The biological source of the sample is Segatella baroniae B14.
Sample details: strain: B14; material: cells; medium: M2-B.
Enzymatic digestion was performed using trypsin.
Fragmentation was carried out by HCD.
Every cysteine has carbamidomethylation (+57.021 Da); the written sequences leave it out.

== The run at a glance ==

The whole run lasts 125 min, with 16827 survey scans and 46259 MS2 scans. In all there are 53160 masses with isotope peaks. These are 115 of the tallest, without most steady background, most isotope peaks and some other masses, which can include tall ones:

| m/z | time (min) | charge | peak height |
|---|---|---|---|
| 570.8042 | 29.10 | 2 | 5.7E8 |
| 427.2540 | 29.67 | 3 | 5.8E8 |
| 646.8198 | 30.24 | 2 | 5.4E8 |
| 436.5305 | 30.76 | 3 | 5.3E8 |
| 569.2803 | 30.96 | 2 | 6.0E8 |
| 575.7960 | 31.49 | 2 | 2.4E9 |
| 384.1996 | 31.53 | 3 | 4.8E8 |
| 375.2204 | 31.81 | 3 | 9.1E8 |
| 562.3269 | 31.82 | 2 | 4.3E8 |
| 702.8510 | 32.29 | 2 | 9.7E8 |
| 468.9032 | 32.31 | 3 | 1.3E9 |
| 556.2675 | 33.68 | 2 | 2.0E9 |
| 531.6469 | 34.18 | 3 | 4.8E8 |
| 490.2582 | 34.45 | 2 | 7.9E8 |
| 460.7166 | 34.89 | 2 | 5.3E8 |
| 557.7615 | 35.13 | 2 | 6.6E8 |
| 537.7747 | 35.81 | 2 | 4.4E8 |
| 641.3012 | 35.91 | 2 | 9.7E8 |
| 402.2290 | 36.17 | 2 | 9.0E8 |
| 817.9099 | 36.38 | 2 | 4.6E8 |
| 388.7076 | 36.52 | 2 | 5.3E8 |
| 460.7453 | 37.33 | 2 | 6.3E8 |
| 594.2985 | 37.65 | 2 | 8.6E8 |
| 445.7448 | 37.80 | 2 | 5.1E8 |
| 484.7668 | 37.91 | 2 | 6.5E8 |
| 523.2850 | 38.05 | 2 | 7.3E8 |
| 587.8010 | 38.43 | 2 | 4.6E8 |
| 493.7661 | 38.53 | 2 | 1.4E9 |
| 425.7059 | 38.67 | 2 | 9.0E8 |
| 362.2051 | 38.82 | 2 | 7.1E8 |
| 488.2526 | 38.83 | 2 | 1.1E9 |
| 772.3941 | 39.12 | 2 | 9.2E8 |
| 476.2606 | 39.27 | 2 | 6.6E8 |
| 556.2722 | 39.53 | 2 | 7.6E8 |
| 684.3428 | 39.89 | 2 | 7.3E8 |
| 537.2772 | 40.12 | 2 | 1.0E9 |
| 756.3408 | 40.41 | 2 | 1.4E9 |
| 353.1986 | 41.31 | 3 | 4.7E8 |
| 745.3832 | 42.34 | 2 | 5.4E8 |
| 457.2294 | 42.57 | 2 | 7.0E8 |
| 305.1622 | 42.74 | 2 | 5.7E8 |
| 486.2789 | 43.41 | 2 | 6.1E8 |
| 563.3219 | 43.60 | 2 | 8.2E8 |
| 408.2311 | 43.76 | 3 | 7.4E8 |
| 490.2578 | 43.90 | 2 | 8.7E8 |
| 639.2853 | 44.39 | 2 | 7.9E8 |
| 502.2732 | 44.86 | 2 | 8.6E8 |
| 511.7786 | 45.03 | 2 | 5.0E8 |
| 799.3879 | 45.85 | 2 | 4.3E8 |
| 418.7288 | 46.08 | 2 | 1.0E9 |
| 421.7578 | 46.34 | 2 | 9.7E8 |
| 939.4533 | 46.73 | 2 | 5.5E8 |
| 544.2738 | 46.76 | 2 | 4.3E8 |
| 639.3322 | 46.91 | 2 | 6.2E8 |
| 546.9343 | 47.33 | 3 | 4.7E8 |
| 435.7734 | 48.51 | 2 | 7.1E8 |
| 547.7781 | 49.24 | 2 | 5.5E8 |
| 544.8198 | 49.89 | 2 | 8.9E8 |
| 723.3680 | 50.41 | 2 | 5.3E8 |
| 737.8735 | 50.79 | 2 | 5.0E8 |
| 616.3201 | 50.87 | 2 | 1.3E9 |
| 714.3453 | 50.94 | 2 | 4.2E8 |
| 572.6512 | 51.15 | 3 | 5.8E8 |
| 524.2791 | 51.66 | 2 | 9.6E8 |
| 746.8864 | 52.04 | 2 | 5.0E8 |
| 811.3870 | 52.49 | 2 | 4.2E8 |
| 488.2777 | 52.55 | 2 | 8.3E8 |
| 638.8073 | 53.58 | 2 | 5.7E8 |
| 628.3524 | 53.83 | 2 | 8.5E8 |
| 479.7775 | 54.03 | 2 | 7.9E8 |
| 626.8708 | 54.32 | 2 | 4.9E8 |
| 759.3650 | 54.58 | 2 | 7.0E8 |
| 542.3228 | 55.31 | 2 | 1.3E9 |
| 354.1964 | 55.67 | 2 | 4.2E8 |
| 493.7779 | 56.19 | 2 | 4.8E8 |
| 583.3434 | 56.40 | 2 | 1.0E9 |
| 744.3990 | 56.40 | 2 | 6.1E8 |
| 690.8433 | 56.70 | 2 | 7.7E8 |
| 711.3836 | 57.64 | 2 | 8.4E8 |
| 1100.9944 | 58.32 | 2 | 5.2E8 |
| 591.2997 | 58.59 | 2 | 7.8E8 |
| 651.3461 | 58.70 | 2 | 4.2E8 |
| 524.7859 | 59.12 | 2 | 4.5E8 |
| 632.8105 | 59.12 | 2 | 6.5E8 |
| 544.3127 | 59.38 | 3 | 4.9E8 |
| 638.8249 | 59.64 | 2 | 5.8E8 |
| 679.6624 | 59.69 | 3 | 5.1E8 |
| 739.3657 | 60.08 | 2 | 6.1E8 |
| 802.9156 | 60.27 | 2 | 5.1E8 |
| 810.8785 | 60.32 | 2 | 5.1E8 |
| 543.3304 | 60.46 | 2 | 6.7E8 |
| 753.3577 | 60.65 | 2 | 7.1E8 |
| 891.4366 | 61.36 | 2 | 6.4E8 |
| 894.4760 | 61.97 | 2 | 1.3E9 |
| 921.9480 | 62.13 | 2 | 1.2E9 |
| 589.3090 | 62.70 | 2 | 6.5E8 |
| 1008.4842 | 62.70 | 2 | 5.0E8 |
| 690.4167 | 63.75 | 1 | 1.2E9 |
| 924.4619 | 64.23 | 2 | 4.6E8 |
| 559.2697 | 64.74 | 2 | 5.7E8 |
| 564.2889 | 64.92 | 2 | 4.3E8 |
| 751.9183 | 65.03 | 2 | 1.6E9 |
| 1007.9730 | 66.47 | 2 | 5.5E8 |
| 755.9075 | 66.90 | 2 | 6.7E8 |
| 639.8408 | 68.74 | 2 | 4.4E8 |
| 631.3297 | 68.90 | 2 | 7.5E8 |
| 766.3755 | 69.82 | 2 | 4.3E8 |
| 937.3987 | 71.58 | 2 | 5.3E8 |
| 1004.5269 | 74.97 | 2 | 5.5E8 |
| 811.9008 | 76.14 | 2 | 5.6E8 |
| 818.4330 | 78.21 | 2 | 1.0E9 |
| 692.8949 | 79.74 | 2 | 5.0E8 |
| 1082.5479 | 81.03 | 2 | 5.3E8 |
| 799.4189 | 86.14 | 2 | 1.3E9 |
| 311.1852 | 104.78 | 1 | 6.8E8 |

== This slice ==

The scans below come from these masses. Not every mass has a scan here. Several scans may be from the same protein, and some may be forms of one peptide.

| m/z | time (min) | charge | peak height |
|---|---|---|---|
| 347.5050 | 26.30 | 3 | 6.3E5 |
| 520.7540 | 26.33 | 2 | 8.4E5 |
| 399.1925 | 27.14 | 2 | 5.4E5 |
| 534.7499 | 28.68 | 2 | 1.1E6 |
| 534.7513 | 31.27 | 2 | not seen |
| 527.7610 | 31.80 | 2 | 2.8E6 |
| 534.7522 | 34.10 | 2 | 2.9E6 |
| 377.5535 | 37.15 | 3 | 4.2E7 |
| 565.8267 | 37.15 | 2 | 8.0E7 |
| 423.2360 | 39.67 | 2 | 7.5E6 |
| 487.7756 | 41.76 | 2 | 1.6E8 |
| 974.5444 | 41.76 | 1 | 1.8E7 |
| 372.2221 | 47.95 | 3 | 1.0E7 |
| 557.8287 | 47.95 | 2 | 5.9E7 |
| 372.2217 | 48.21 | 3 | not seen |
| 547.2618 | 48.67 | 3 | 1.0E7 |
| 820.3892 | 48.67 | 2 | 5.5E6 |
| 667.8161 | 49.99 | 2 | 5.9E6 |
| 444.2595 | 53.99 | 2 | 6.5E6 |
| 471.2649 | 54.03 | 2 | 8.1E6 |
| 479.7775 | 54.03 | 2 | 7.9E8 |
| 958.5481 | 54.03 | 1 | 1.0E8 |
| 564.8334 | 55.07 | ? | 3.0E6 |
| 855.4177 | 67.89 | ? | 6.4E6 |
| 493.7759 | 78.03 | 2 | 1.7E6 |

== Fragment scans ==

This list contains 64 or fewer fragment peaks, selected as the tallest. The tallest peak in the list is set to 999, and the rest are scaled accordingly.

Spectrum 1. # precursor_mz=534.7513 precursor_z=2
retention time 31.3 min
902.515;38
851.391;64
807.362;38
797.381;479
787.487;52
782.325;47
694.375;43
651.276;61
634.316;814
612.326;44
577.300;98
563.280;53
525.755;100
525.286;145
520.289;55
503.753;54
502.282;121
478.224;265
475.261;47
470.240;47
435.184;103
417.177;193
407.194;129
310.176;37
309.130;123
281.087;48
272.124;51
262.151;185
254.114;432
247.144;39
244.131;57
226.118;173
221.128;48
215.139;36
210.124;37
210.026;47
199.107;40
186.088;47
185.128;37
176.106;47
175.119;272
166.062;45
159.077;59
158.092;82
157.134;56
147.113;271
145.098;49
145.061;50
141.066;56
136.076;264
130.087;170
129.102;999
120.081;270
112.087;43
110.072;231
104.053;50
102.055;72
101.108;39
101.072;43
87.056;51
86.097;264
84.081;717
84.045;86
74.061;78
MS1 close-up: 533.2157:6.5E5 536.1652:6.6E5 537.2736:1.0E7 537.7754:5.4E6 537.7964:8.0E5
Peak assignments:
y1 +R 175.119
y2 +S 262.151
y4 +SE 478.224
y5 +V 577.300
y6 +G 634.316
y7 +Y 797.381
b2 +(fo)-DK 272.124
b3 +Y 435.184
y1-NH3 158.092
b2-H2O 254.114
b3-H2O 417.177
a2 244.131
a3 407.194
imm. E-H2O 84.045
imm. K-NH3 84.081
imm. K 101.108
imm. E 102.055
imm. R-NH3 112.087
imm. Y 136.076
Putative peptide: (fo)-DKYGVSESR
Probability correct: 0.80
Other candidates: none of these (prob. 0.20)

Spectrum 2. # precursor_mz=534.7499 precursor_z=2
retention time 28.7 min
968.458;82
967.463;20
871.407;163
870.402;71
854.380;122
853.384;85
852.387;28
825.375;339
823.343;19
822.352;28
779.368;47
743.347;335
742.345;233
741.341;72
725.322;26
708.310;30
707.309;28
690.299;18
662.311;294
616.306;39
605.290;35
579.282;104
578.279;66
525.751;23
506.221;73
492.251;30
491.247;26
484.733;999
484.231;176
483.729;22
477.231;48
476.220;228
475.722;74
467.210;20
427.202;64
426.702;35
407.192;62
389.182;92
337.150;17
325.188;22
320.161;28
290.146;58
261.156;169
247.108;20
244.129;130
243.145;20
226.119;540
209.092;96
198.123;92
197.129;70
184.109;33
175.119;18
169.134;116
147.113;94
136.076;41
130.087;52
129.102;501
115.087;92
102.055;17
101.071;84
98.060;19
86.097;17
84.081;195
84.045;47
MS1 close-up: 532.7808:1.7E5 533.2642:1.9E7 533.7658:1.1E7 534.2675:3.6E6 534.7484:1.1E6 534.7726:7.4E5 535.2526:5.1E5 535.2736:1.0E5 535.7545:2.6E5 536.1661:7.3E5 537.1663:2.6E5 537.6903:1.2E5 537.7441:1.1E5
Peak assignments:
y1 +R 175.119
y2 +S(fo) 290.146
y4 +SE 506.221
y5 +V 605.290
y6 +G 662.311
y7 +Y 825.375
b2 +DK 244.129
b3 +Y 407.192
b2-H2O 226.119
b3-H2O 389.182
parent-H2O(2+) 525.751
internal YGV 320.161
imm. E-H2O 84.045
imm. K-NH3 84.081
imm. E 102.055
imm. Y 136.076
Putative peptide: DKYGVSES(fo)R
Probability correct: 0.90

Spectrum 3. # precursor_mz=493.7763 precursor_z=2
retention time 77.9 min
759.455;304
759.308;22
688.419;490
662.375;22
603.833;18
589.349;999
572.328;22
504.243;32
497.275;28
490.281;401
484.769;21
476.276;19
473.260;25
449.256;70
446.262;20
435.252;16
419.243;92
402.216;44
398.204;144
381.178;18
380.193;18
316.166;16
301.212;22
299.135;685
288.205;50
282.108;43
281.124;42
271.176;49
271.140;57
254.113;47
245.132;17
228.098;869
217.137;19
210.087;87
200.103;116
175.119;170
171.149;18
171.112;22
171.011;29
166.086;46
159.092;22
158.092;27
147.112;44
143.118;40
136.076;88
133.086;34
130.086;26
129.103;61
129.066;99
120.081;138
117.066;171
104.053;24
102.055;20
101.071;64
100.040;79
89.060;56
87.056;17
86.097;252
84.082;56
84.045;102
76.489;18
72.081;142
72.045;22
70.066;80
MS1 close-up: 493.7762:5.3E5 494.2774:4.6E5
Peak assignments:
y1 +R 175.119
y2 +L 288.205
y3 +M 419.243
y4 +A 490.281
y5 +V 589.349
y6 +V 688.419
y7 +A 759.455
b1 +(fo)-A 100.040
b2 +Q 228.098
b3 +A 299.135
b4 +V 398.204
b5 +V 497.275
y1-NH3 158.092
y2-NH3 271.176
y3-NH3 402.216
y5-NH3 572.328
b2-H2O 210.087
b3-H2O 281.124
b3-NH3 282.108
b4-H2O 380.193
b4-NH3 381.178
a1 72.045
a2 200.103
a3 271.140
parent-H2O(2+) 484.769
internal AV-CO 143.118
internal AV 171.112
internal ML-CO 217.137
internal ML 245.132
imm. V 72.081
imm. Q-NH3 84.045
imm. L/I 86.097
imm. Q 101.071
imm. M 104.053
Putative peptide: (fo)-AQAVVAMLR
Probability correct: 0.85
Other candidates: none of these (prob. 0.15)

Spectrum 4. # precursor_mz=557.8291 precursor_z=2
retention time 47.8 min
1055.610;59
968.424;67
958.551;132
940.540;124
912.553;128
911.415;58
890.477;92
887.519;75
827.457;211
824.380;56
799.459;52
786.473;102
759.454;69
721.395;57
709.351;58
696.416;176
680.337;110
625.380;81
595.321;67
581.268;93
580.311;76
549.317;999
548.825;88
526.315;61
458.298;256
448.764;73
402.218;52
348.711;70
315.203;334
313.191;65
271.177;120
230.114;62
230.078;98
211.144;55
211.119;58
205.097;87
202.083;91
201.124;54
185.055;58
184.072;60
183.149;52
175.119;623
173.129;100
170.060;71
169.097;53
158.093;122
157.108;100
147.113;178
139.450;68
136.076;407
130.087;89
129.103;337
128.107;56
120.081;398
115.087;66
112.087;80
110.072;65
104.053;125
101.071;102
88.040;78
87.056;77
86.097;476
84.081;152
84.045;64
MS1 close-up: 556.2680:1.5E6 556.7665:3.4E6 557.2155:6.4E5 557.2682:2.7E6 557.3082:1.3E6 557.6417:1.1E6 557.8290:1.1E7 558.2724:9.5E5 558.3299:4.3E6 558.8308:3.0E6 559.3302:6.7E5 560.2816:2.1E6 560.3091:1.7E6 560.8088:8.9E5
Compared with scan 3, the neutral mass is about 128.11 Da heavier. Shared peaks include that scan's y1 and y7. Shifted by that mass: scan 3's b4 to 526.315 (b5 here), b5 to 625.380 (b6 here).
Peak assignments:
y1 +R 175.119
y7 759.454
y8 +Q 887.519
y9 +A 958.551
b5 526.315
b6 +V 625.380
b6(2+) 313.191
b7 +A 696.416
b7(2+) 348.711
b8 +M 827.457
b9 +L 940.540
y1-H2O 157.108
y1-NH3 158.093
y2-NH3 271.177
y3-NH3 402.218
b2-NH3 211.119
a8 799.459
parent-H2O(2+) 548.825
parent-NH3(2+) 549.317
imm. Q-NH3 84.045
imm. L/I 86.097
imm. Q 101.071
imm. M 104.053
imm. R-NH3 112.087
Putative peptide: RAQAVVAMLR
Probability correct: 0.99
Likely co-fragmented peptide: LKESHIAPLVEYNR, 3+, precursor 556.97. Ions: y4 581.268, b5 595.321, y5 680.337, y7 890.477

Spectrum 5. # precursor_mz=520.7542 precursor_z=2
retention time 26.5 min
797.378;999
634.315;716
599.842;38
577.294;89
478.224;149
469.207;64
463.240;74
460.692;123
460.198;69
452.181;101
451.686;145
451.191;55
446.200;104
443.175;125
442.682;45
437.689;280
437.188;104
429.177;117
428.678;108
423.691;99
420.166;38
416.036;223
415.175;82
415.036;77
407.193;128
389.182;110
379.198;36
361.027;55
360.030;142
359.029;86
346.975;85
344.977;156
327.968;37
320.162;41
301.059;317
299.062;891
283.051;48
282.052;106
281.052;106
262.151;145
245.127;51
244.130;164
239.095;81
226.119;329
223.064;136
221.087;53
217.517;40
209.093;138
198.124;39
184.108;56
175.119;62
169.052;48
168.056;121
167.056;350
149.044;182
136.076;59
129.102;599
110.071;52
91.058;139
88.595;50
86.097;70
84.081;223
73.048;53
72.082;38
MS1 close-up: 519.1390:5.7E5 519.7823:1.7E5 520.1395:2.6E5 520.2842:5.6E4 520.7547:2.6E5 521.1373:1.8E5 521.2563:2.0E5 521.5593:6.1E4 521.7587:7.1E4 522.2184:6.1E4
Relative to scan 2, this peptide measures about 27.99 Da lighter. The peaks in common include scan 2's b2, b3 and y1. Moved by the same mass: that scan's y2 to 262.151, y4 to 478.224, y5 to 577.294, y6 to 634.315, y7 to 797.378.
Peak assignments:
y1 +R 175.119
y2 +S 262.151
y4 +SE 478.224
y5 +V 577.294
y6 +G 634.315
y7 +Y 797.378
y8(2+) +K 463.240
b2 +DK 244.130
b3 +Y 407.193
y2-NH3 245.127
b2-H2O 226.119
b3-H2O 389.182
b4-H2O 446.200
a3 379.198
internal YGV 320.162
imm. V 72.082
imm. K-NH3 84.081
imm. Y 136.076
Putative peptide: DKYGVSESR
Probability correct: 0.99

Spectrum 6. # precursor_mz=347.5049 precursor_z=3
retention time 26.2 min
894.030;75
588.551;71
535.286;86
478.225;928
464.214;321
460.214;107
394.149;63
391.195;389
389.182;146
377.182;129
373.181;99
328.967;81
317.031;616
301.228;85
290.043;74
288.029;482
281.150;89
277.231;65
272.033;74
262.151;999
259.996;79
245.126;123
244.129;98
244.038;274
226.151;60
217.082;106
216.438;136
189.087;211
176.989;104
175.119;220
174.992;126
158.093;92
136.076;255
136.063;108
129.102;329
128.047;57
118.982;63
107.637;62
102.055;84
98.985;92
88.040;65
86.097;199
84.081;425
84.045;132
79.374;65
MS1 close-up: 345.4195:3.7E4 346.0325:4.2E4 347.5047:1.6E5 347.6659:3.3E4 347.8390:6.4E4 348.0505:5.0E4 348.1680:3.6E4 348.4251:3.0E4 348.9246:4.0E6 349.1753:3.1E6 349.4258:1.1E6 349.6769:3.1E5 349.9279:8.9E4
Same neutral mass as scan 5, in a different charge state and at about the same time. Recurring here: scan 5's b2, y1, y2 and y4.
Peak assignments:
y1 +R 175.119
y2 +S 262.151
y3 +E 391.195
y4 +S 478.225
b2 +DK 244.129
b4 +YG 464.214
y1-NH3 158.093
y2-NH3 245.126
y3-H2O 373.181
y4-H2O 460.214
b3-H2O 389.182
a1 88.040
internal SE-CO 189.087
internal SE 217.082
imm. E-H2O 84.045
imm. K-NH3 84.081
imm. E 102.055
imm. Y 136.076
Putative peptide: DKYGVSESR
Probability correct: 0.99

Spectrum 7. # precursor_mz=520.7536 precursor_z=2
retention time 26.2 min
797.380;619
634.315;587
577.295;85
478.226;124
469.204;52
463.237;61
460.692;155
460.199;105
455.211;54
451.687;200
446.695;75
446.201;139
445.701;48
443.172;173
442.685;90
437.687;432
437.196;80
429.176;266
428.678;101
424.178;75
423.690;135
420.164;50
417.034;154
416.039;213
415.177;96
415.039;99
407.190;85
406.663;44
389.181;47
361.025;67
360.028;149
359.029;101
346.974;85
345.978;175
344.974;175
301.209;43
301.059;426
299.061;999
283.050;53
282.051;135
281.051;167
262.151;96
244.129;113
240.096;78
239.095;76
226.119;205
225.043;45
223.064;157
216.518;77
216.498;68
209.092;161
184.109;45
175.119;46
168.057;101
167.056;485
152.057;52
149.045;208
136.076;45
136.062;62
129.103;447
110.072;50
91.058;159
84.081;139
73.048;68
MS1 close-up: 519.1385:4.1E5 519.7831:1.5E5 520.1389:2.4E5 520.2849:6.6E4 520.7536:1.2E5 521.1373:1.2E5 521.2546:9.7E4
Same neutral mass as scan 6, at another charge and at about the same time. Shared peaks include that scan's b2, y1, y2 and y4.
Peak assignments:
y1 +R 175.119
y2 +S 262.151
y4 +SE 478.226
y5 +V 577.295
y6 +G 634.315
y7 +Y 797.380
y8(2+) +K 463.237
b2 +DK 244.129
b3 +Y 407.190
b2-H2O 226.119
b3-H2O 389.181
b4-H2O 446.201
imm. K-NH3 84.081
imm. Y 136.076
Putative peptide: DKYGVSESR
Probability correct: 0.99

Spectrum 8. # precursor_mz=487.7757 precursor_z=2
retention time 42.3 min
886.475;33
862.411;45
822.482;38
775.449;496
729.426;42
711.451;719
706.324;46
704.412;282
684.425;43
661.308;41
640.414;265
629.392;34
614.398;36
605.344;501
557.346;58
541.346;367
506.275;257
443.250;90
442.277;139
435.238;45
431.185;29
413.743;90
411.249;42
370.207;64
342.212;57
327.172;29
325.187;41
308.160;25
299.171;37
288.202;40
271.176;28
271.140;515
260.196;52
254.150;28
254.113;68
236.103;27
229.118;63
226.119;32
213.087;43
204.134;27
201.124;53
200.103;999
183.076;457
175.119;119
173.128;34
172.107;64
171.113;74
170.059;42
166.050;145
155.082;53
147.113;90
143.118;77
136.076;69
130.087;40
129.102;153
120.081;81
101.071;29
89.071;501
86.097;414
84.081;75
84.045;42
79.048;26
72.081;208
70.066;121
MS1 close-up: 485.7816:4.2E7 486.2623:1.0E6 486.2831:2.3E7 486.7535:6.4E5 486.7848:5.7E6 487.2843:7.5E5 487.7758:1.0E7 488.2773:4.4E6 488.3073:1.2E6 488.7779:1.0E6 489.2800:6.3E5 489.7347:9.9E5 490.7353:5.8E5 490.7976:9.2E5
Peak assignments:
y1 +R 175.119
y2 +L 288.202
y3 +M(ox) 435.238
y4 +A 506.275
y5 +V 605.344
y6 +V 704.412
y7 +A 775.449
b2 +AQ 200.103
b3 +A 271.140
b4 +V 370.207
y2-NH3 271.176
y4-CH4SO 442.277
y5-CH4SO 541.346
y6-CH4SO 640.414
y7-CH4SO 711.451
y8-NH3 886.475
b2-NH3 183.076
b3-NH3 254.113
a2 172.107
a4 342.212
internal AV-CO 143.118
internal AV 171.113
internal QAV 299.171
imm. V 72.081
imm. Q-NH3 84.045
imm. L/I 86.097
imm. Q 101.071
Putative peptide: AQAVVAM(ox)LR
Probability correct: 0.99

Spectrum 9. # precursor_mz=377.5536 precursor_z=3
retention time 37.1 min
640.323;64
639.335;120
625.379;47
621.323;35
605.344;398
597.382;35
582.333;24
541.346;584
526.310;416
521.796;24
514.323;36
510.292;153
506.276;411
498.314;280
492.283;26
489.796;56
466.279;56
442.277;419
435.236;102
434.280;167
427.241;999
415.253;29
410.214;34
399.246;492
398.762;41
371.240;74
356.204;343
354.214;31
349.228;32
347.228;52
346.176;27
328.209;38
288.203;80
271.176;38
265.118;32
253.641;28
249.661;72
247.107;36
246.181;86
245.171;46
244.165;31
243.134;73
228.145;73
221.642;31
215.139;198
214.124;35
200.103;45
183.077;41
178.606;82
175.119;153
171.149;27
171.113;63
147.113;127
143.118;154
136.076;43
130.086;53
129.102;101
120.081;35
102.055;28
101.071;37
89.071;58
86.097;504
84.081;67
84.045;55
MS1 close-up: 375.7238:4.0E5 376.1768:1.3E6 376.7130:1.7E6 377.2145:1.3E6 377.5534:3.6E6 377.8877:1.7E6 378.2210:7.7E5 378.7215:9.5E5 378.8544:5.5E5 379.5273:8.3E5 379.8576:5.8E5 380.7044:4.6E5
Compared with scan 4, this peptide measures about 16.00 Da heavier. The peaks in common include scan 4's b5, b6 and y1.
Peak assignments:
y1 +R 175.119
y2 +L 288.203
y3 +M(ox) 435.236
y4 +A 506.276
y4(2+) 253.641
y5 +V 605.344
b2 +RA 228.145
b3 +Q 356.204
b3(2+) 178.606
b4 +A 427.241
b4(2+) 214.124
b5 +V 526.310
b6 +V 625.379
y2-NH3 271.176
y3-CH4SO 371.240
y4-CH4SO 442.277
y4-CH4SO(2+) 221.642
y5-CH4SO 541.346
b4-NH3 410.214
a3 328.209
a4 399.246
a5 498.314
a6 597.382
internal AV-CO 143.118
internal AV 171.113
internal AQ 200.103
imm. Q-NH3 84.045
imm. L/I 86.097
imm. Q 101.071
Putative peptide: RAQAVVAM(ox)LR
Probability correct: 0.99

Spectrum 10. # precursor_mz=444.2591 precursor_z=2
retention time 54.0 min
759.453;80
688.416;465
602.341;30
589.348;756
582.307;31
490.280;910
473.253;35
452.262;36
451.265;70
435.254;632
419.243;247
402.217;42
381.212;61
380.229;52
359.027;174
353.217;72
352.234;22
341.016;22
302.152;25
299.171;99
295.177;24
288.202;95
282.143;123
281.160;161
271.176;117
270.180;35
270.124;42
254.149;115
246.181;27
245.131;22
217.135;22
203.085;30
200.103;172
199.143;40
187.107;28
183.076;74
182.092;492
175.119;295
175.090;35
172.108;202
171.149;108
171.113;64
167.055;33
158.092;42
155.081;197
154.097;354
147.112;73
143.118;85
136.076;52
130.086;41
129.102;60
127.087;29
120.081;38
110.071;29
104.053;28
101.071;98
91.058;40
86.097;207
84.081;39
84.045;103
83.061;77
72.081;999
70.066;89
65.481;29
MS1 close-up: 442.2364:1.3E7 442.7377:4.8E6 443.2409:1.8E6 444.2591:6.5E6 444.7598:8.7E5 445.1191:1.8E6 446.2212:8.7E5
Relative to scan 4, the neutral mass is about 227.14 Da lighter. Shared peaks include scan 4's y1 and y7. Moved by the same mass: scan 4's b5 to 299.171 (b3 here).
Peak assignments:
y1 +R 175.119
y2 +L 288.202
y3 +M 419.243
y4 +A 490.280
y5 +V 589.348
y5(2+) 295.177
y6 +V 688.416
y7 +A 759.453
y7(2+) 380.229
b2 +QA 200.103
b3 +V 299.171
y1-NH3 158.092
y3-NH3 402.217
y4-NH3 473.253
b2-H2O 182.092
b2-NH3 183.076
b3-H2O 281.160
b3-NH3 282.143
b4-NH3 381.212
b5-H2O 451.265
b6-H2O 582.307
a1 101.071
a2 172.108
a3 271.176
parent-H2O(2+) 435.254
internal AV-CO 143.118
internal AV 171.113
internal VV-CO 171.149
internal AM-CO 175.090
internal VV 199.143
internal AM 203.085
internal ML-CO 217.135
internal ML 245.131
internal AVV 270.180
internal VAM 302.152
imm. V 72.081
imm. Q-NH3 84.045
imm. L/I 86.097
imm. M 104.053
Putative peptide: QAVVAMLR
Probability correct: 0.99

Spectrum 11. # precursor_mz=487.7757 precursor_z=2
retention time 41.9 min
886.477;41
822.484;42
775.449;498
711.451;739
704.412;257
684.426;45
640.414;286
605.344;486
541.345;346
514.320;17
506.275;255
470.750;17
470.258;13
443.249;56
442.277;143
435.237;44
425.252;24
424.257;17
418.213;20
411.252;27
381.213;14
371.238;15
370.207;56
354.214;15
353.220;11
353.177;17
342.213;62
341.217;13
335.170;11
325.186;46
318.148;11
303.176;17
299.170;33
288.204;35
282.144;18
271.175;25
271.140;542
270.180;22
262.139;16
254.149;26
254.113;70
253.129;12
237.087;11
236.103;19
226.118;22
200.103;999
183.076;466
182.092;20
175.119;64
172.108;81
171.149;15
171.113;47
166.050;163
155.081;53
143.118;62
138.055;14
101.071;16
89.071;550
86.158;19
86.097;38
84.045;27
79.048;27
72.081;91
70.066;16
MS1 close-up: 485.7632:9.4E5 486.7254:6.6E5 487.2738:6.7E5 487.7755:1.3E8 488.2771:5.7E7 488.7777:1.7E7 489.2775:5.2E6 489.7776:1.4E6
Same precursor as scan 8 and at about the same time. Recurring here: that scan's b4, y1, y2, y3, y4, y5, y6 and y7.
Peak assignments:
y1 +R 175.119
y2 +L 288.204
y3 +M(ox) 435.237
y4 +A 506.275
y5 +V 605.344
y5(2+) 303.176
y6 +V 704.412
y7 +A 775.449
b2 +AQ 200.103
b3 +A 271.140
b4 +V 370.207
y2-NH3 271.175
y3-CH4SO 371.238
y3-NH3 418.213
y4-CH4SO 442.277
y5-CH4SO 541.345
y6-CH4SO 640.414
y7-CH4SO 711.451
y8-NH3 886.477
b2-H2O 182.092
b2-NH3 183.076
b3-H2O 253.129
b3-NH3 254.113
a2 172.108
a4 342.213
internal AV-CO 143.118
internal AV 171.113
internal AVV 270.180
internal QAV 299.170
internal VAM(ox) 318.148
internal AVVA 341.217
imm. V 72.081
imm. Q-NH3 84.045
imm. L/I 86.097
imm. Q 101.071
Putative peptide: AQAVVAM(ox)LR
Probability correct: 0.99

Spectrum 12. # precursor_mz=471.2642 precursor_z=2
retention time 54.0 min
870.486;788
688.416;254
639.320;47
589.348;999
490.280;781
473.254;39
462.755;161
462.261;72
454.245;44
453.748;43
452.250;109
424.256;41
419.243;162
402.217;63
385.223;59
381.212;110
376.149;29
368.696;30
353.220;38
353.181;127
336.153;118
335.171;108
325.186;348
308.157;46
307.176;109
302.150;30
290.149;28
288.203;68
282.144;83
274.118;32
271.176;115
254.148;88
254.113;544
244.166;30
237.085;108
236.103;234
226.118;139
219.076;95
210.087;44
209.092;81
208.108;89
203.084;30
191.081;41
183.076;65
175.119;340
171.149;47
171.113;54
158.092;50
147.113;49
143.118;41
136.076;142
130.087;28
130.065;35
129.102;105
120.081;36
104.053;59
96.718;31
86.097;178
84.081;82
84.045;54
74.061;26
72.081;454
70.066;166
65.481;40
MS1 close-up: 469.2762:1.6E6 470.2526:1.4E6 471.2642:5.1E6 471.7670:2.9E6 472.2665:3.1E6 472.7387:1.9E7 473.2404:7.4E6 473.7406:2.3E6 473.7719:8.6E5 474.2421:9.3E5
Against scan 3, this peptide measures about 45.02 Da lighter. The peaks in common include that scan's y1, y2, y3, y4, y5 and y6. Shifted by that mass: scan 3's b2 to 183.076, b3 to 254.113, b4 to 353.181, b5 to 452.250.
Peak assignments:
y1 +R 175.119
y2 +L 288.203
y3 +M 419.243
y4 +A 490.280
y5 +V 589.348
y6 +V 688.416
y8 +Q(-nh3)A 870.486
b2 +AQ(-nh3) 183.076
b3 +A 254.113
b4 +V 353.181
b5 +V 452.250
y1-NH3 158.092
y2-NH3 271.176
y3-NH3 402.217
y4-NH3 473.254
b3-H2O 236.103
b3-NH3 237.085
b4-H2O 335.171
b4-NH3 336.153
a3 226.118
a4 325.186
a5 424.256
parent-H2O(2+) 462.261
parent-NH3(2+) 462.755
internal AV-CO 143.118
internal AV 171.113
internal AM 203.084
internal Q(-nh3)AV 282.144
internal VAM 302.150
internal Q(-nh3)AVV 381.212
imm. V 72.081
imm. L/I 86.097
imm. M 104.053
Putative peptide: AQ(-nh3)AVVAMLR
Probability correct: 0.70
Other candidates: none of these (prob. 0.30)

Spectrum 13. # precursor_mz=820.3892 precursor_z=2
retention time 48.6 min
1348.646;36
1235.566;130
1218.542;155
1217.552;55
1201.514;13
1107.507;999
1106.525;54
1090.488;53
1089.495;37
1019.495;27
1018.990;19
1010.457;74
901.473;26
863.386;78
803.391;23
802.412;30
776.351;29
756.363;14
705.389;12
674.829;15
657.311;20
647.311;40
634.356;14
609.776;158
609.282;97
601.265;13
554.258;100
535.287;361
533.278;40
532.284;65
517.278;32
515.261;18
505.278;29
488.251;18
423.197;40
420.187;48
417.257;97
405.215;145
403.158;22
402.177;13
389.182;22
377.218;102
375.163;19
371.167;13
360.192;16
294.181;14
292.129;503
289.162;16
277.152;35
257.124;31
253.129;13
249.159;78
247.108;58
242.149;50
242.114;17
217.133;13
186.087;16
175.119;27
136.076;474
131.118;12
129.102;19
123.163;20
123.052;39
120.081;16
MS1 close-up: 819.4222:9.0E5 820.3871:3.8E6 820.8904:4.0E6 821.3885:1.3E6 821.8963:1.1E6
Peak assignments:
y1 +R 175.119
y2 +N 289.162
y3 +K 417.257
y4 +D 532.284
y5 +N(deam) 647.311
y6 +E 776.351
y7 +S 863.386
y8 +F 1010.457
y9 +P 1107.507
y9(2+) 554.258
y10 +Q 1235.566
y11 +I 1348.646
y11(2+) 674.829
y12(2+) +Y 756.363
b3 +GAY 292.129
b4 +I 405.215
b5 +Q 533.278
y7-H2O(2+) 423.197
y9-H2O 1089.495
y10-H2O 1217.552
y10-NH3 1218.542
y10-H2O(2+) 609.282
y10-NH3(2+) 609.776
b5-H2O 515.261
b10-H2O 1090.488
a4 377.218
a5 505.278
internal IQ 242.149
internal YI-CO 249.159
internal YI 277.152
imm. F 120.081
imm. Y 136.076
Putative peptide: GAYIQPFSEN(deam)DKNR
Probability correct: 0.99

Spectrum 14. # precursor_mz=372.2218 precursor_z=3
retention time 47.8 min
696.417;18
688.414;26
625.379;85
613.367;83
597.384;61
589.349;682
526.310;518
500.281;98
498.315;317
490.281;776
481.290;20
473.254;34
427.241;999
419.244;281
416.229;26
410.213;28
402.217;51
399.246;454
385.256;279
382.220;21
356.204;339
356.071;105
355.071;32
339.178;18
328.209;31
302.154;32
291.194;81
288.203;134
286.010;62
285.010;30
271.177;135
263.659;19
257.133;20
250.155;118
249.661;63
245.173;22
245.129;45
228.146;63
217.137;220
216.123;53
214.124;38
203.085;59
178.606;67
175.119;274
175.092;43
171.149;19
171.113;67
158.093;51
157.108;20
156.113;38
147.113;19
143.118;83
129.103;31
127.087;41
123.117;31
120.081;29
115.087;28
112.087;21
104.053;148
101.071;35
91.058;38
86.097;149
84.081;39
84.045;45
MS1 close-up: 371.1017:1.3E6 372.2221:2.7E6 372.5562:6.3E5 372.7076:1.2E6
The same neutral mass as scan 4, at another charge and at about the same time. Shared peaks include that scan's b5, b6, b7 and y1.
Peak assignments:
y1 +R 175.119
y2 +L 288.203
y3 +M 419.244
y4 +A 490.281
y5 +V 589.349
y6 +V 688.414
b2 +RA 228.146
b3 +Q 356.204
b3(2+) 178.606
b4 +A 427.241
b4(2+) 214.124
b5 +V 526.310
b5(2+) 263.659
b6 +V 625.379
b7 +A 696.417
y1-H2O 157.108
y1-NH3 158.093
y2-NH3 271.177
y3-NH3 402.217
y4-NH3 473.254
b3-NH3 339.178
b4-NH3 410.213
a3 328.209
a4 399.246
a5 498.315
a6 597.384
internal AV-CO 143.118
internal AV 171.113
internal AM 203.085
internal VAM 302.154
imm. Q-NH3 84.045
imm. L/I 86.097
imm. Q 101.071
imm. M 104.053
imm. R-NH3 112.087
Putative peptide: RAQAVVAMLR
Probability correct: 0.99

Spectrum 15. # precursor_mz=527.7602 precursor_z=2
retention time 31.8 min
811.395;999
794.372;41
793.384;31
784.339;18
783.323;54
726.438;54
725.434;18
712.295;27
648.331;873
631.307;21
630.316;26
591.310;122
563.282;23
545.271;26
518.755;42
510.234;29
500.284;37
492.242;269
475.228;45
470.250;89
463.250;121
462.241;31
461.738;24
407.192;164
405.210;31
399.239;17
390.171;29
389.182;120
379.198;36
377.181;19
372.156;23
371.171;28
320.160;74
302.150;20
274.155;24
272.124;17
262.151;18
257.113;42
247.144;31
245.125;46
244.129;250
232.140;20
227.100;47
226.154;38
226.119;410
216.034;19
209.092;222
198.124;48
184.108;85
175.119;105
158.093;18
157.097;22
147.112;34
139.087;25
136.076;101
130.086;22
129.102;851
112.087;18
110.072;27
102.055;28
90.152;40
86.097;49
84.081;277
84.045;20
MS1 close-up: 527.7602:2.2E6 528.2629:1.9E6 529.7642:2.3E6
Against scan 5, the neutral mass is about 14.01 Da heavier. Shared peaks include scan 5's b2, b3, y1 and y2. Shifted by that mass, divided by the ion's charge: scan 5's y4 to 492.242, y5 to 591.310, y6 to 648.331, y7 to 811.395, y8(2+) to 470.250.
Peak assignments:
y1 +R 175.119
y2 +S 262.151
y3 +E(me) 405.210
y4 +S 492.242
y5 +V 591.310
y6 +G 648.331
y7 +Y 811.395
y8(2+) +K 470.250
b2 +DK 244.129
b3 +Y 407.192
b5 +GV 563.282
y1-NH3 158.093
y2-NH3 245.125
y6-H2O 630.316
y6-NH3 631.307
y7-NH3 794.372
y8-NH3(2+) 461.738
b2-H2O 226.119
b2-NH3 227.100
b3-H2O 389.182
b5-H2O 545.271
a3 379.198
parent-H2O(2+) 518.755
internal GV-CO 129.102
internal GV 157.097
internal YGV 320.160
imm. K-NH3 84.081
imm. R-NH3 112.087
imm. Y 136.076
Putative peptide: DKYGVSE(me)SR
Probability correct: 0.90

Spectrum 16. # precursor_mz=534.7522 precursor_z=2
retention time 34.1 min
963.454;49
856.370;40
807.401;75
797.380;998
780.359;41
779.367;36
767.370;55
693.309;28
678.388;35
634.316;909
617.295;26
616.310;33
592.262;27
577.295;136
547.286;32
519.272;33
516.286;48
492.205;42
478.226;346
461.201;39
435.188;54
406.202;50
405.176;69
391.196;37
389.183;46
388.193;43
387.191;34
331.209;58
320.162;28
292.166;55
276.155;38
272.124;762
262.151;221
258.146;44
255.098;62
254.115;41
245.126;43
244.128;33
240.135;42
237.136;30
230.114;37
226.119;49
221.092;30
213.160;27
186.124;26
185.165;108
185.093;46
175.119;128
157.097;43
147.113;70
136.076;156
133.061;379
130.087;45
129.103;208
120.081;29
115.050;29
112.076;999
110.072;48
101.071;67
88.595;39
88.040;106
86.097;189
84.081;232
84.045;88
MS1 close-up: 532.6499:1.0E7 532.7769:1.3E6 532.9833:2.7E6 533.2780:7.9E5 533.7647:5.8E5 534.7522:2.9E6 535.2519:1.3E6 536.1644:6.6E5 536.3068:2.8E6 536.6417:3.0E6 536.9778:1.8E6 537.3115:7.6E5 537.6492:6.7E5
Compared with scan 5, this peptide measures about 28.00 Da heavier. The peaks in common include that scan's y1, y2, y4, y5, y6 and y7. Shifted by that mass: scan 5's b2 to 272.124, b3 to 435.188.
Peak assignments:
y1 +R 175.119
y2 +S 262.151
y3 +E 391.196
y4 +S 478.226
y5 +V 577.295
y6 +G 634.316
y7 +Y 797.380
b2 +(fo)-DK 272.124
b3 +Y 435.188
b4 +G 492.205
y2-NH3 245.126
y4-NH3 461.201
y6-H2O 616.310
y6-NH3 617.295
y7-H2O 779.367
y7-NH3 780.359
b2-H2O 254.115
b2-NH3 255.098
a2 244.128
internal GV-CO 129.103
internal GV 157.097
internal YG 221.092
internal KY 292.166
internal YGV 320.162
imm. E-H2O 84.045
imm. K-NH3 84.081
imm. D 88.040
imm. Y 136.076
Putative peptide: (fo)-DKYGVSESR
Probability correct: 0.80
Other candidates: DK(fo)YGVSESR (prob. 0.10)
These differ only in where the modification sits.

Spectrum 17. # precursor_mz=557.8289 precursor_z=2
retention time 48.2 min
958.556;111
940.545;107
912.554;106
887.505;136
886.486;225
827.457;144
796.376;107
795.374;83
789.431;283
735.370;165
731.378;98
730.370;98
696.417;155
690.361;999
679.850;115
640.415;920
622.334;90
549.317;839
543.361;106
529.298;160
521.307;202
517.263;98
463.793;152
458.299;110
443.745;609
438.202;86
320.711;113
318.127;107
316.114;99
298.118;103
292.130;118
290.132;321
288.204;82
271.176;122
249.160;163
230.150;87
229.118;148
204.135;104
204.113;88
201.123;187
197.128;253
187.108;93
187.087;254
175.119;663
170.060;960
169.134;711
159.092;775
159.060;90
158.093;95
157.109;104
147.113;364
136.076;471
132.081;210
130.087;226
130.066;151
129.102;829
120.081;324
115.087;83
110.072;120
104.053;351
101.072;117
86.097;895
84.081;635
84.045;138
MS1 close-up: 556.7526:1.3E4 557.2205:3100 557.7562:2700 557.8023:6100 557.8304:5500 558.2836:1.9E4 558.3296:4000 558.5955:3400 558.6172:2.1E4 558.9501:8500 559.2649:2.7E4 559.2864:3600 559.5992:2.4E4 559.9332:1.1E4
The same neutral mass as scan 14, in a different charge state and at about the same time. The peaks in common include scan 14's b7, y1 and y2.
Peak assignments:
y1 +R 175.119
y2 +L 288.204
y8 887.505
y9 +A 958.556
b7 696.417
b8 +M 827.457
b9 +L 940.545
y1-H2O 157.109
y1-NH3 158.093
y2-NH3 271.176
parent-NH3(2+) 549.317
imm. Q-NH3 84.045
imm. L/I 86.097
imm. Q 101.072
imm. M 104.053
Putative peptide: RAQAVVAMLR
Probability correct: 0.99

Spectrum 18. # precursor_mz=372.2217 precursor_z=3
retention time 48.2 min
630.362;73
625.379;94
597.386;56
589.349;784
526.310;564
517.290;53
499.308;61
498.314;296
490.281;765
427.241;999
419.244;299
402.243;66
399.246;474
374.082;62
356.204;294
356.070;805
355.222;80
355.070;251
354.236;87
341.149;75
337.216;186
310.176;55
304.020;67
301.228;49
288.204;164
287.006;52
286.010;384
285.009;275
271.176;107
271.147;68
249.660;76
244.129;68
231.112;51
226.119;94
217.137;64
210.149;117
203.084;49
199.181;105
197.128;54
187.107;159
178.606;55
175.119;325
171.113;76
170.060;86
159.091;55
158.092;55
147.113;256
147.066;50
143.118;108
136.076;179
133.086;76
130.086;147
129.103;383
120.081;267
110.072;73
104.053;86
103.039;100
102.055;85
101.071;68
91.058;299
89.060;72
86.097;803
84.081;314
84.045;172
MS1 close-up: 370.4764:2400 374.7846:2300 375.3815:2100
Same precursor as scan 14 and at about the same time. The peaks in common include that scan's b4, b5, b6, y1, y2, y3, y4 and y5.
Peak assignments:
y1 +R 175.119
y2 +L 288.204
y3 +M 419.244
y4 +A 490.281
y5 +V 589.349
b3 +RAQ 356.204
b3(2+) 178.606
b4 +A 427.241
b5 +V 526.310
b6 +V 625.379
y1-NH3 158.092
y2-NH3 271.176
a4 399.246
a5 498.314
a6 597.386
internal AV-CO 143.118
internal AV 171.113
internal AM 203.084
imm. Q-NH3 84.045
imm. L/I 86.097
imm. Q 101.071
imm. M 104.053
Putative peptide: RAQAVVAMLR
Probability correct: 0.99

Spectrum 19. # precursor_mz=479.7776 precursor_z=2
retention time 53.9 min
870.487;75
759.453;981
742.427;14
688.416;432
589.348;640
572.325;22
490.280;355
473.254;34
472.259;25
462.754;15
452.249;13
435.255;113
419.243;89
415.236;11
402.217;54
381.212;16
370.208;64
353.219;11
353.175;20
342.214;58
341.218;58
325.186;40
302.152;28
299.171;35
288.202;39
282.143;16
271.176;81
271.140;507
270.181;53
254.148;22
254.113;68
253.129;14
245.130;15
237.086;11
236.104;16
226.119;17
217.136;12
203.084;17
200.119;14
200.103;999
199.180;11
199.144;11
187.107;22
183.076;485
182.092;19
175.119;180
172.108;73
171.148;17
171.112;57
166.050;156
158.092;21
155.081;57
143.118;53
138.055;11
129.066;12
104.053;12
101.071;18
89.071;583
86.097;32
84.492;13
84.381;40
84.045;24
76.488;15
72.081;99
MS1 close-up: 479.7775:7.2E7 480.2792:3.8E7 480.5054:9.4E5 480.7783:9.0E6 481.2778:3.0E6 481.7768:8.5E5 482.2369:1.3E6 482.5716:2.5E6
Compared with scan 8, this peptide measures about 16.00 Da lighter. Recurring here: that scan's b2, b3, b4, y1 and y2. Shifted by that mass: that scan's y3 to 419.243, y4 to 490.280, y5 to 589.348, y6 to 688.416, y7 to 759.453.
Peak assignments:
y1 +R 175.119
y2 +L 288.202
y3 +M 419.243
y4 +A 490.280
y5 +V 589.348
y6 +V 688.416
y7 +A 759.453
b2 +AQ 200.103
b3 +A 271.140
b4 +V 370.208
y1-NH3 158.092
y2-NH3 271.176
y3-NH3 402.217
y4-NH3 473.254
y5-NH3 572.325
y7-NH3 742.427
y8-NH3 870.487
b2-H2O 182.092
b2-NH3 183.076
b3-H2O 253.129
b3-NH3 254.113
b5-NH3 452.249
a2 172.108
a4 342.214
internal AV-CO 143.118
internal AV 171.112
internal VV-CO 171.148
internal VV 199.144
internal AM 203.084
internal ML-CO 217.136
internal ML 245.130
internal AVV 270.181
internal QAV 299.171
internal VAM 302.152
internal AVVA 341.218
internal VAML 415.236
imm. V 72.081
imm. Q-NH3 84.045
imm. L/I 86.097
imm. Q 101.071
imm. M 104.053
Putative peptide: AQAVVAMLR
Probability correct: 0.99

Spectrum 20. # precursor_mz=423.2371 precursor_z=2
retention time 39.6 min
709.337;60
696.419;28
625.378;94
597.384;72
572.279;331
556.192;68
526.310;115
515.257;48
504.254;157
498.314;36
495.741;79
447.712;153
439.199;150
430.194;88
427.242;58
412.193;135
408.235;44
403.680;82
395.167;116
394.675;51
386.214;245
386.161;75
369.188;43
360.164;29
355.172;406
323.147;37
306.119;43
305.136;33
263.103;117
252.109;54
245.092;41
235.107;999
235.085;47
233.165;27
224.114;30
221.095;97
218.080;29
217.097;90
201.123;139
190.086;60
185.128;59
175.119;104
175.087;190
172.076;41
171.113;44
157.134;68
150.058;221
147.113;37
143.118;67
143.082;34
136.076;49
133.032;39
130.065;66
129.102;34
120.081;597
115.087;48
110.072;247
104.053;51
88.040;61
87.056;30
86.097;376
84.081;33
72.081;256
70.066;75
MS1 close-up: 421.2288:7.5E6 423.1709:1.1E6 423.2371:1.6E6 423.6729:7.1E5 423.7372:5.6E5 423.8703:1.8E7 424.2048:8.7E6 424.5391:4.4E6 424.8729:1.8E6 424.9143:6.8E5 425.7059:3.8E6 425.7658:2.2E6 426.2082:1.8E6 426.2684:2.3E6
Compared with scan 18, the neutral mass is about 269.18 Da lighter. Recurring here: scan 18's b4, b5 and b6. Moved by the same mass: that scan's y3 to 150.058 (y1 here), y4 to 221.095 (y2 here).
Peak assignments:
y1 +M 150.058
y2 +A 221.095
b4 427.242
b5 +V 526.310
b6 +V 625.378
b7 +A 696.419
a5 498.314
a6 597.384
imm. V 72.081
imm. M 104.053
Putative peptide: RAQAVVAM
Probability correct: 0.55
Other candidates: none of these (prob. 0.45)

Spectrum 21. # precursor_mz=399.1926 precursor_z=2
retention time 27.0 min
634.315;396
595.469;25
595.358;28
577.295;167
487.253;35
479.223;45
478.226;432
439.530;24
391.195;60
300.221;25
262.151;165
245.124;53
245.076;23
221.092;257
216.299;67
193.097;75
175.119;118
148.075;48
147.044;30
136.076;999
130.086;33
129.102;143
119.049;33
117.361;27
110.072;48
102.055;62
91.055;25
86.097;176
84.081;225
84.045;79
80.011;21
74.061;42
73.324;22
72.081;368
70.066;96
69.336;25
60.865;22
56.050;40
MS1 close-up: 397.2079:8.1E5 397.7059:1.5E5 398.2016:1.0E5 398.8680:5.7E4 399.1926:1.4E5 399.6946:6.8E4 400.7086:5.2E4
Against scan 7, this peptide measures about 243.12 Da lighter. The peaks in common include that scan's y1, y2, y4, y5 and y6.
Peak assignments:
y1 +R 175.119
y2 +S 262.151
y3 +E 391.195
y4 +S 478.226
y5 +V 577.295
y6 +G 634.315
b2 +YG 221.092
y2-NH3 245.124
a2 193.097
imm. V 72.081
imm. E-H2O 84.045
imm. E 102.055
imm. Y 136.076
Putative peptide: YGVSESR
Probability correct: 0.99

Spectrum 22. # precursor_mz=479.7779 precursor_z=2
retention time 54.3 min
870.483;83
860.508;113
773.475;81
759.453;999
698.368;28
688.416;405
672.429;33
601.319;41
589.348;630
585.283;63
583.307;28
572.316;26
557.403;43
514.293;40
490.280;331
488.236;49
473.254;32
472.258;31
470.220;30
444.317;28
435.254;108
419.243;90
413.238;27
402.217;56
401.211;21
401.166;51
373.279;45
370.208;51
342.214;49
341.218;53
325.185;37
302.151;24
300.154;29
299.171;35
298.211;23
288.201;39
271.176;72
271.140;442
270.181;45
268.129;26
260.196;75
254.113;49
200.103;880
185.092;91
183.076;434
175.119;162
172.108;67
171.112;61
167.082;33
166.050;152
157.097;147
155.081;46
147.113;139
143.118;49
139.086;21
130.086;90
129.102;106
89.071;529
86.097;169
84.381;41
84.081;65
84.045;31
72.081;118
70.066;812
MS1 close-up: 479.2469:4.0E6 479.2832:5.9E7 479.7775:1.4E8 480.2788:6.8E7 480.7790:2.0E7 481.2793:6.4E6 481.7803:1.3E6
Same precursor as scan 19 and at about the same time. The peaks in common include scan 19's b4, y1, y2, y3, y4, y5, y6 and y7.
Peak assignments:
y1 +R 175.119
y2 +L 288.201
y3 +M 419.243
y4 +A 490.280
y5 +V 589.348
y6 +V 688.416
y7 +A 759.453
b2 +AQ 200.103
b3 +A 271.140
b4 +V 370.208
y2-NH3 271.176
y3-NH3 402.217
y4-NH3 473.254
y5-NH3 572.316
y8-NH3 870.483
b2-NH3 183.076
b3-NH3 254.113
a2 172.108
a4 342.214
internal AV-CO 143.118
internal AV 171.112
internal AVV 270.181
internal QAV 299.171
internal VAM 302.151
internal AVVA 341.218
imm. V 72.081
imm. Q-NH3 84.045
imm. L/I 86.097
Putative peptide: AQAVVAMLR
Probability correct: 0.99

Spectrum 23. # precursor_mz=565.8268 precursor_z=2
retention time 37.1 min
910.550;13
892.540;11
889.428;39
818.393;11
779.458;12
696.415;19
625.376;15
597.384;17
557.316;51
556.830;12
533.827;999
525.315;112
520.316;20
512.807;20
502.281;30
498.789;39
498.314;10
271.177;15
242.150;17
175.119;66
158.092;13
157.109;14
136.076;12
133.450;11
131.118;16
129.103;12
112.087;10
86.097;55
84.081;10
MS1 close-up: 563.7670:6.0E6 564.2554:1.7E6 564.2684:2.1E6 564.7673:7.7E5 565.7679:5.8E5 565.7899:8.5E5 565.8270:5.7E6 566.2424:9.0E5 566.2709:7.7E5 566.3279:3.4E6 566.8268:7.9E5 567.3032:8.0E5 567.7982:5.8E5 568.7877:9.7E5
Relative to scan 4, the neutral mass is about 16.00 Da heavier. Shared peaks include scan 4's b6, b7 and y1.
Peak assignments:
y1 +R 175.119
b6 625.376
b7 +A 696.415
y1-H2O 157.109
y1-NH3 158.092
y2-NH3 271.177
y9-CH4SO 910.550
b9-CH4SO 892.540
a6 597.384
parent-CH4SO(2+) 533.827
parent-H2O(2+) 556.830
parent-NH3(2+) 557.316
imm. L/I 86.097
imm. R-NH3 112.087
Putative peptide: RAQAVVAM(ox)LR
Probability correct: 0.90

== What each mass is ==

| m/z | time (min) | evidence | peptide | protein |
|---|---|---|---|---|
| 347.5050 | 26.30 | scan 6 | DKYGVSESR | Major outer membrane protein OmpA (D8DWD3) |
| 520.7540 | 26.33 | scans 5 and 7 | DKYGVSESR | Major outer membrane protein OmpA (D8DWD3) |
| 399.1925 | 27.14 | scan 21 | YGVSESR | Major outer membrane protein OmpA (D8DWD3) |
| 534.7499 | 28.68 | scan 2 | DKYGVSES(fo)R | Major outer membrane protein OmpA (D8DWD3) |
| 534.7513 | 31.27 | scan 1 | (fo)-DKYGVSESR (uncertain) | Major outer membrane protein OmpA (D8DWD3), if the peptide is right |
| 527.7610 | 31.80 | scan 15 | DKYGVSE(me)SR | Major outer membrane protein OmpA (D8DWD3) |
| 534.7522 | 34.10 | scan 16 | (fo)-DKYGVSESR (site uncertain) | Major outer membrane protein OmpA (D8DWD3) |
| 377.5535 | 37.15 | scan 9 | RAQAVVAM(ox)LR | Major outer membrane protein OmpA (D8DWD3) |
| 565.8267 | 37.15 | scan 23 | RAQAVVAM(ox)LR | Major outer membrane protein OmpA (D8DWD3) |
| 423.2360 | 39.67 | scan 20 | RAQAVVAM (uncertain) | Major outer membrane protein OmpA (D8DWD3), if the peptide is right |
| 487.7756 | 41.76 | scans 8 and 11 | AQAVVAM(ox)LR | Major outer membrane protein OmpA (D8DWD3) |
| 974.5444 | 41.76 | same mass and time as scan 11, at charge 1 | AQAVVAM(ox)LR | Major outer membrane protein OmpA (D8DWD3) |
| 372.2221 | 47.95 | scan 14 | RAQAVVAMLR | Major outer membrane protein OmpA (D8DWD3) |
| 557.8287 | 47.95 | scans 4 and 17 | RAQAVVAMLR | Major outer membrane protein OmpA (D8DWD3) |
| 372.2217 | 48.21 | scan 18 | RAQAVVAMLR | Major outer membrane protein OmpA (D8DWD3) |
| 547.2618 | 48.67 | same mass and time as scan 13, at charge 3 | GAYIQPFSEN(deam)DKNR | Major outer membrane protein OmpA (D8DWD3) |
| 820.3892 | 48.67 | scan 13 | GAYIQPFSEN(deam)DKNR | Major outer membrane protein OmpA (D8DWD3) |
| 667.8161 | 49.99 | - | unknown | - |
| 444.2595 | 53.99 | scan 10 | QAVVAMLR | Major outer membrane protein OmpA (D8DWD3) |
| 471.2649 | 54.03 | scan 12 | AQ(-nh3)AVVAMLR (uncertain) | Major outer membrane protein OmpA (D8DWD3), if the peptide is right |
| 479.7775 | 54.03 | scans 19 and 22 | AQAVVAMLR | Major outer membrane protein OmpA (D8DWD3) |
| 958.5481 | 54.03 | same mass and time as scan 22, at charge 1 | AQAVVAMLR | Major outer membrane protein OmpA (D8DWD3) |
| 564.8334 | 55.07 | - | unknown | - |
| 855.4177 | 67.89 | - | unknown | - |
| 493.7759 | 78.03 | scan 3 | (fo)-AQAVVAMLR | Major outer membrane protein OmpA (D8DWD3) |

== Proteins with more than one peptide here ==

- Scans 2, 3, 4, 5, 6, 7, 8, 9, 10, 11, 13, 14, 15, 16, 17, 18, 19, 21, 22 and 23: 6 peptides of Major outer membrane protein OmpA (PBR_1963, D8DWD3, Segatella baroniae). These scans cover residues 328-346 and 353-366 of its 373 residues. Scans 1, 12 and 20 may belong here too.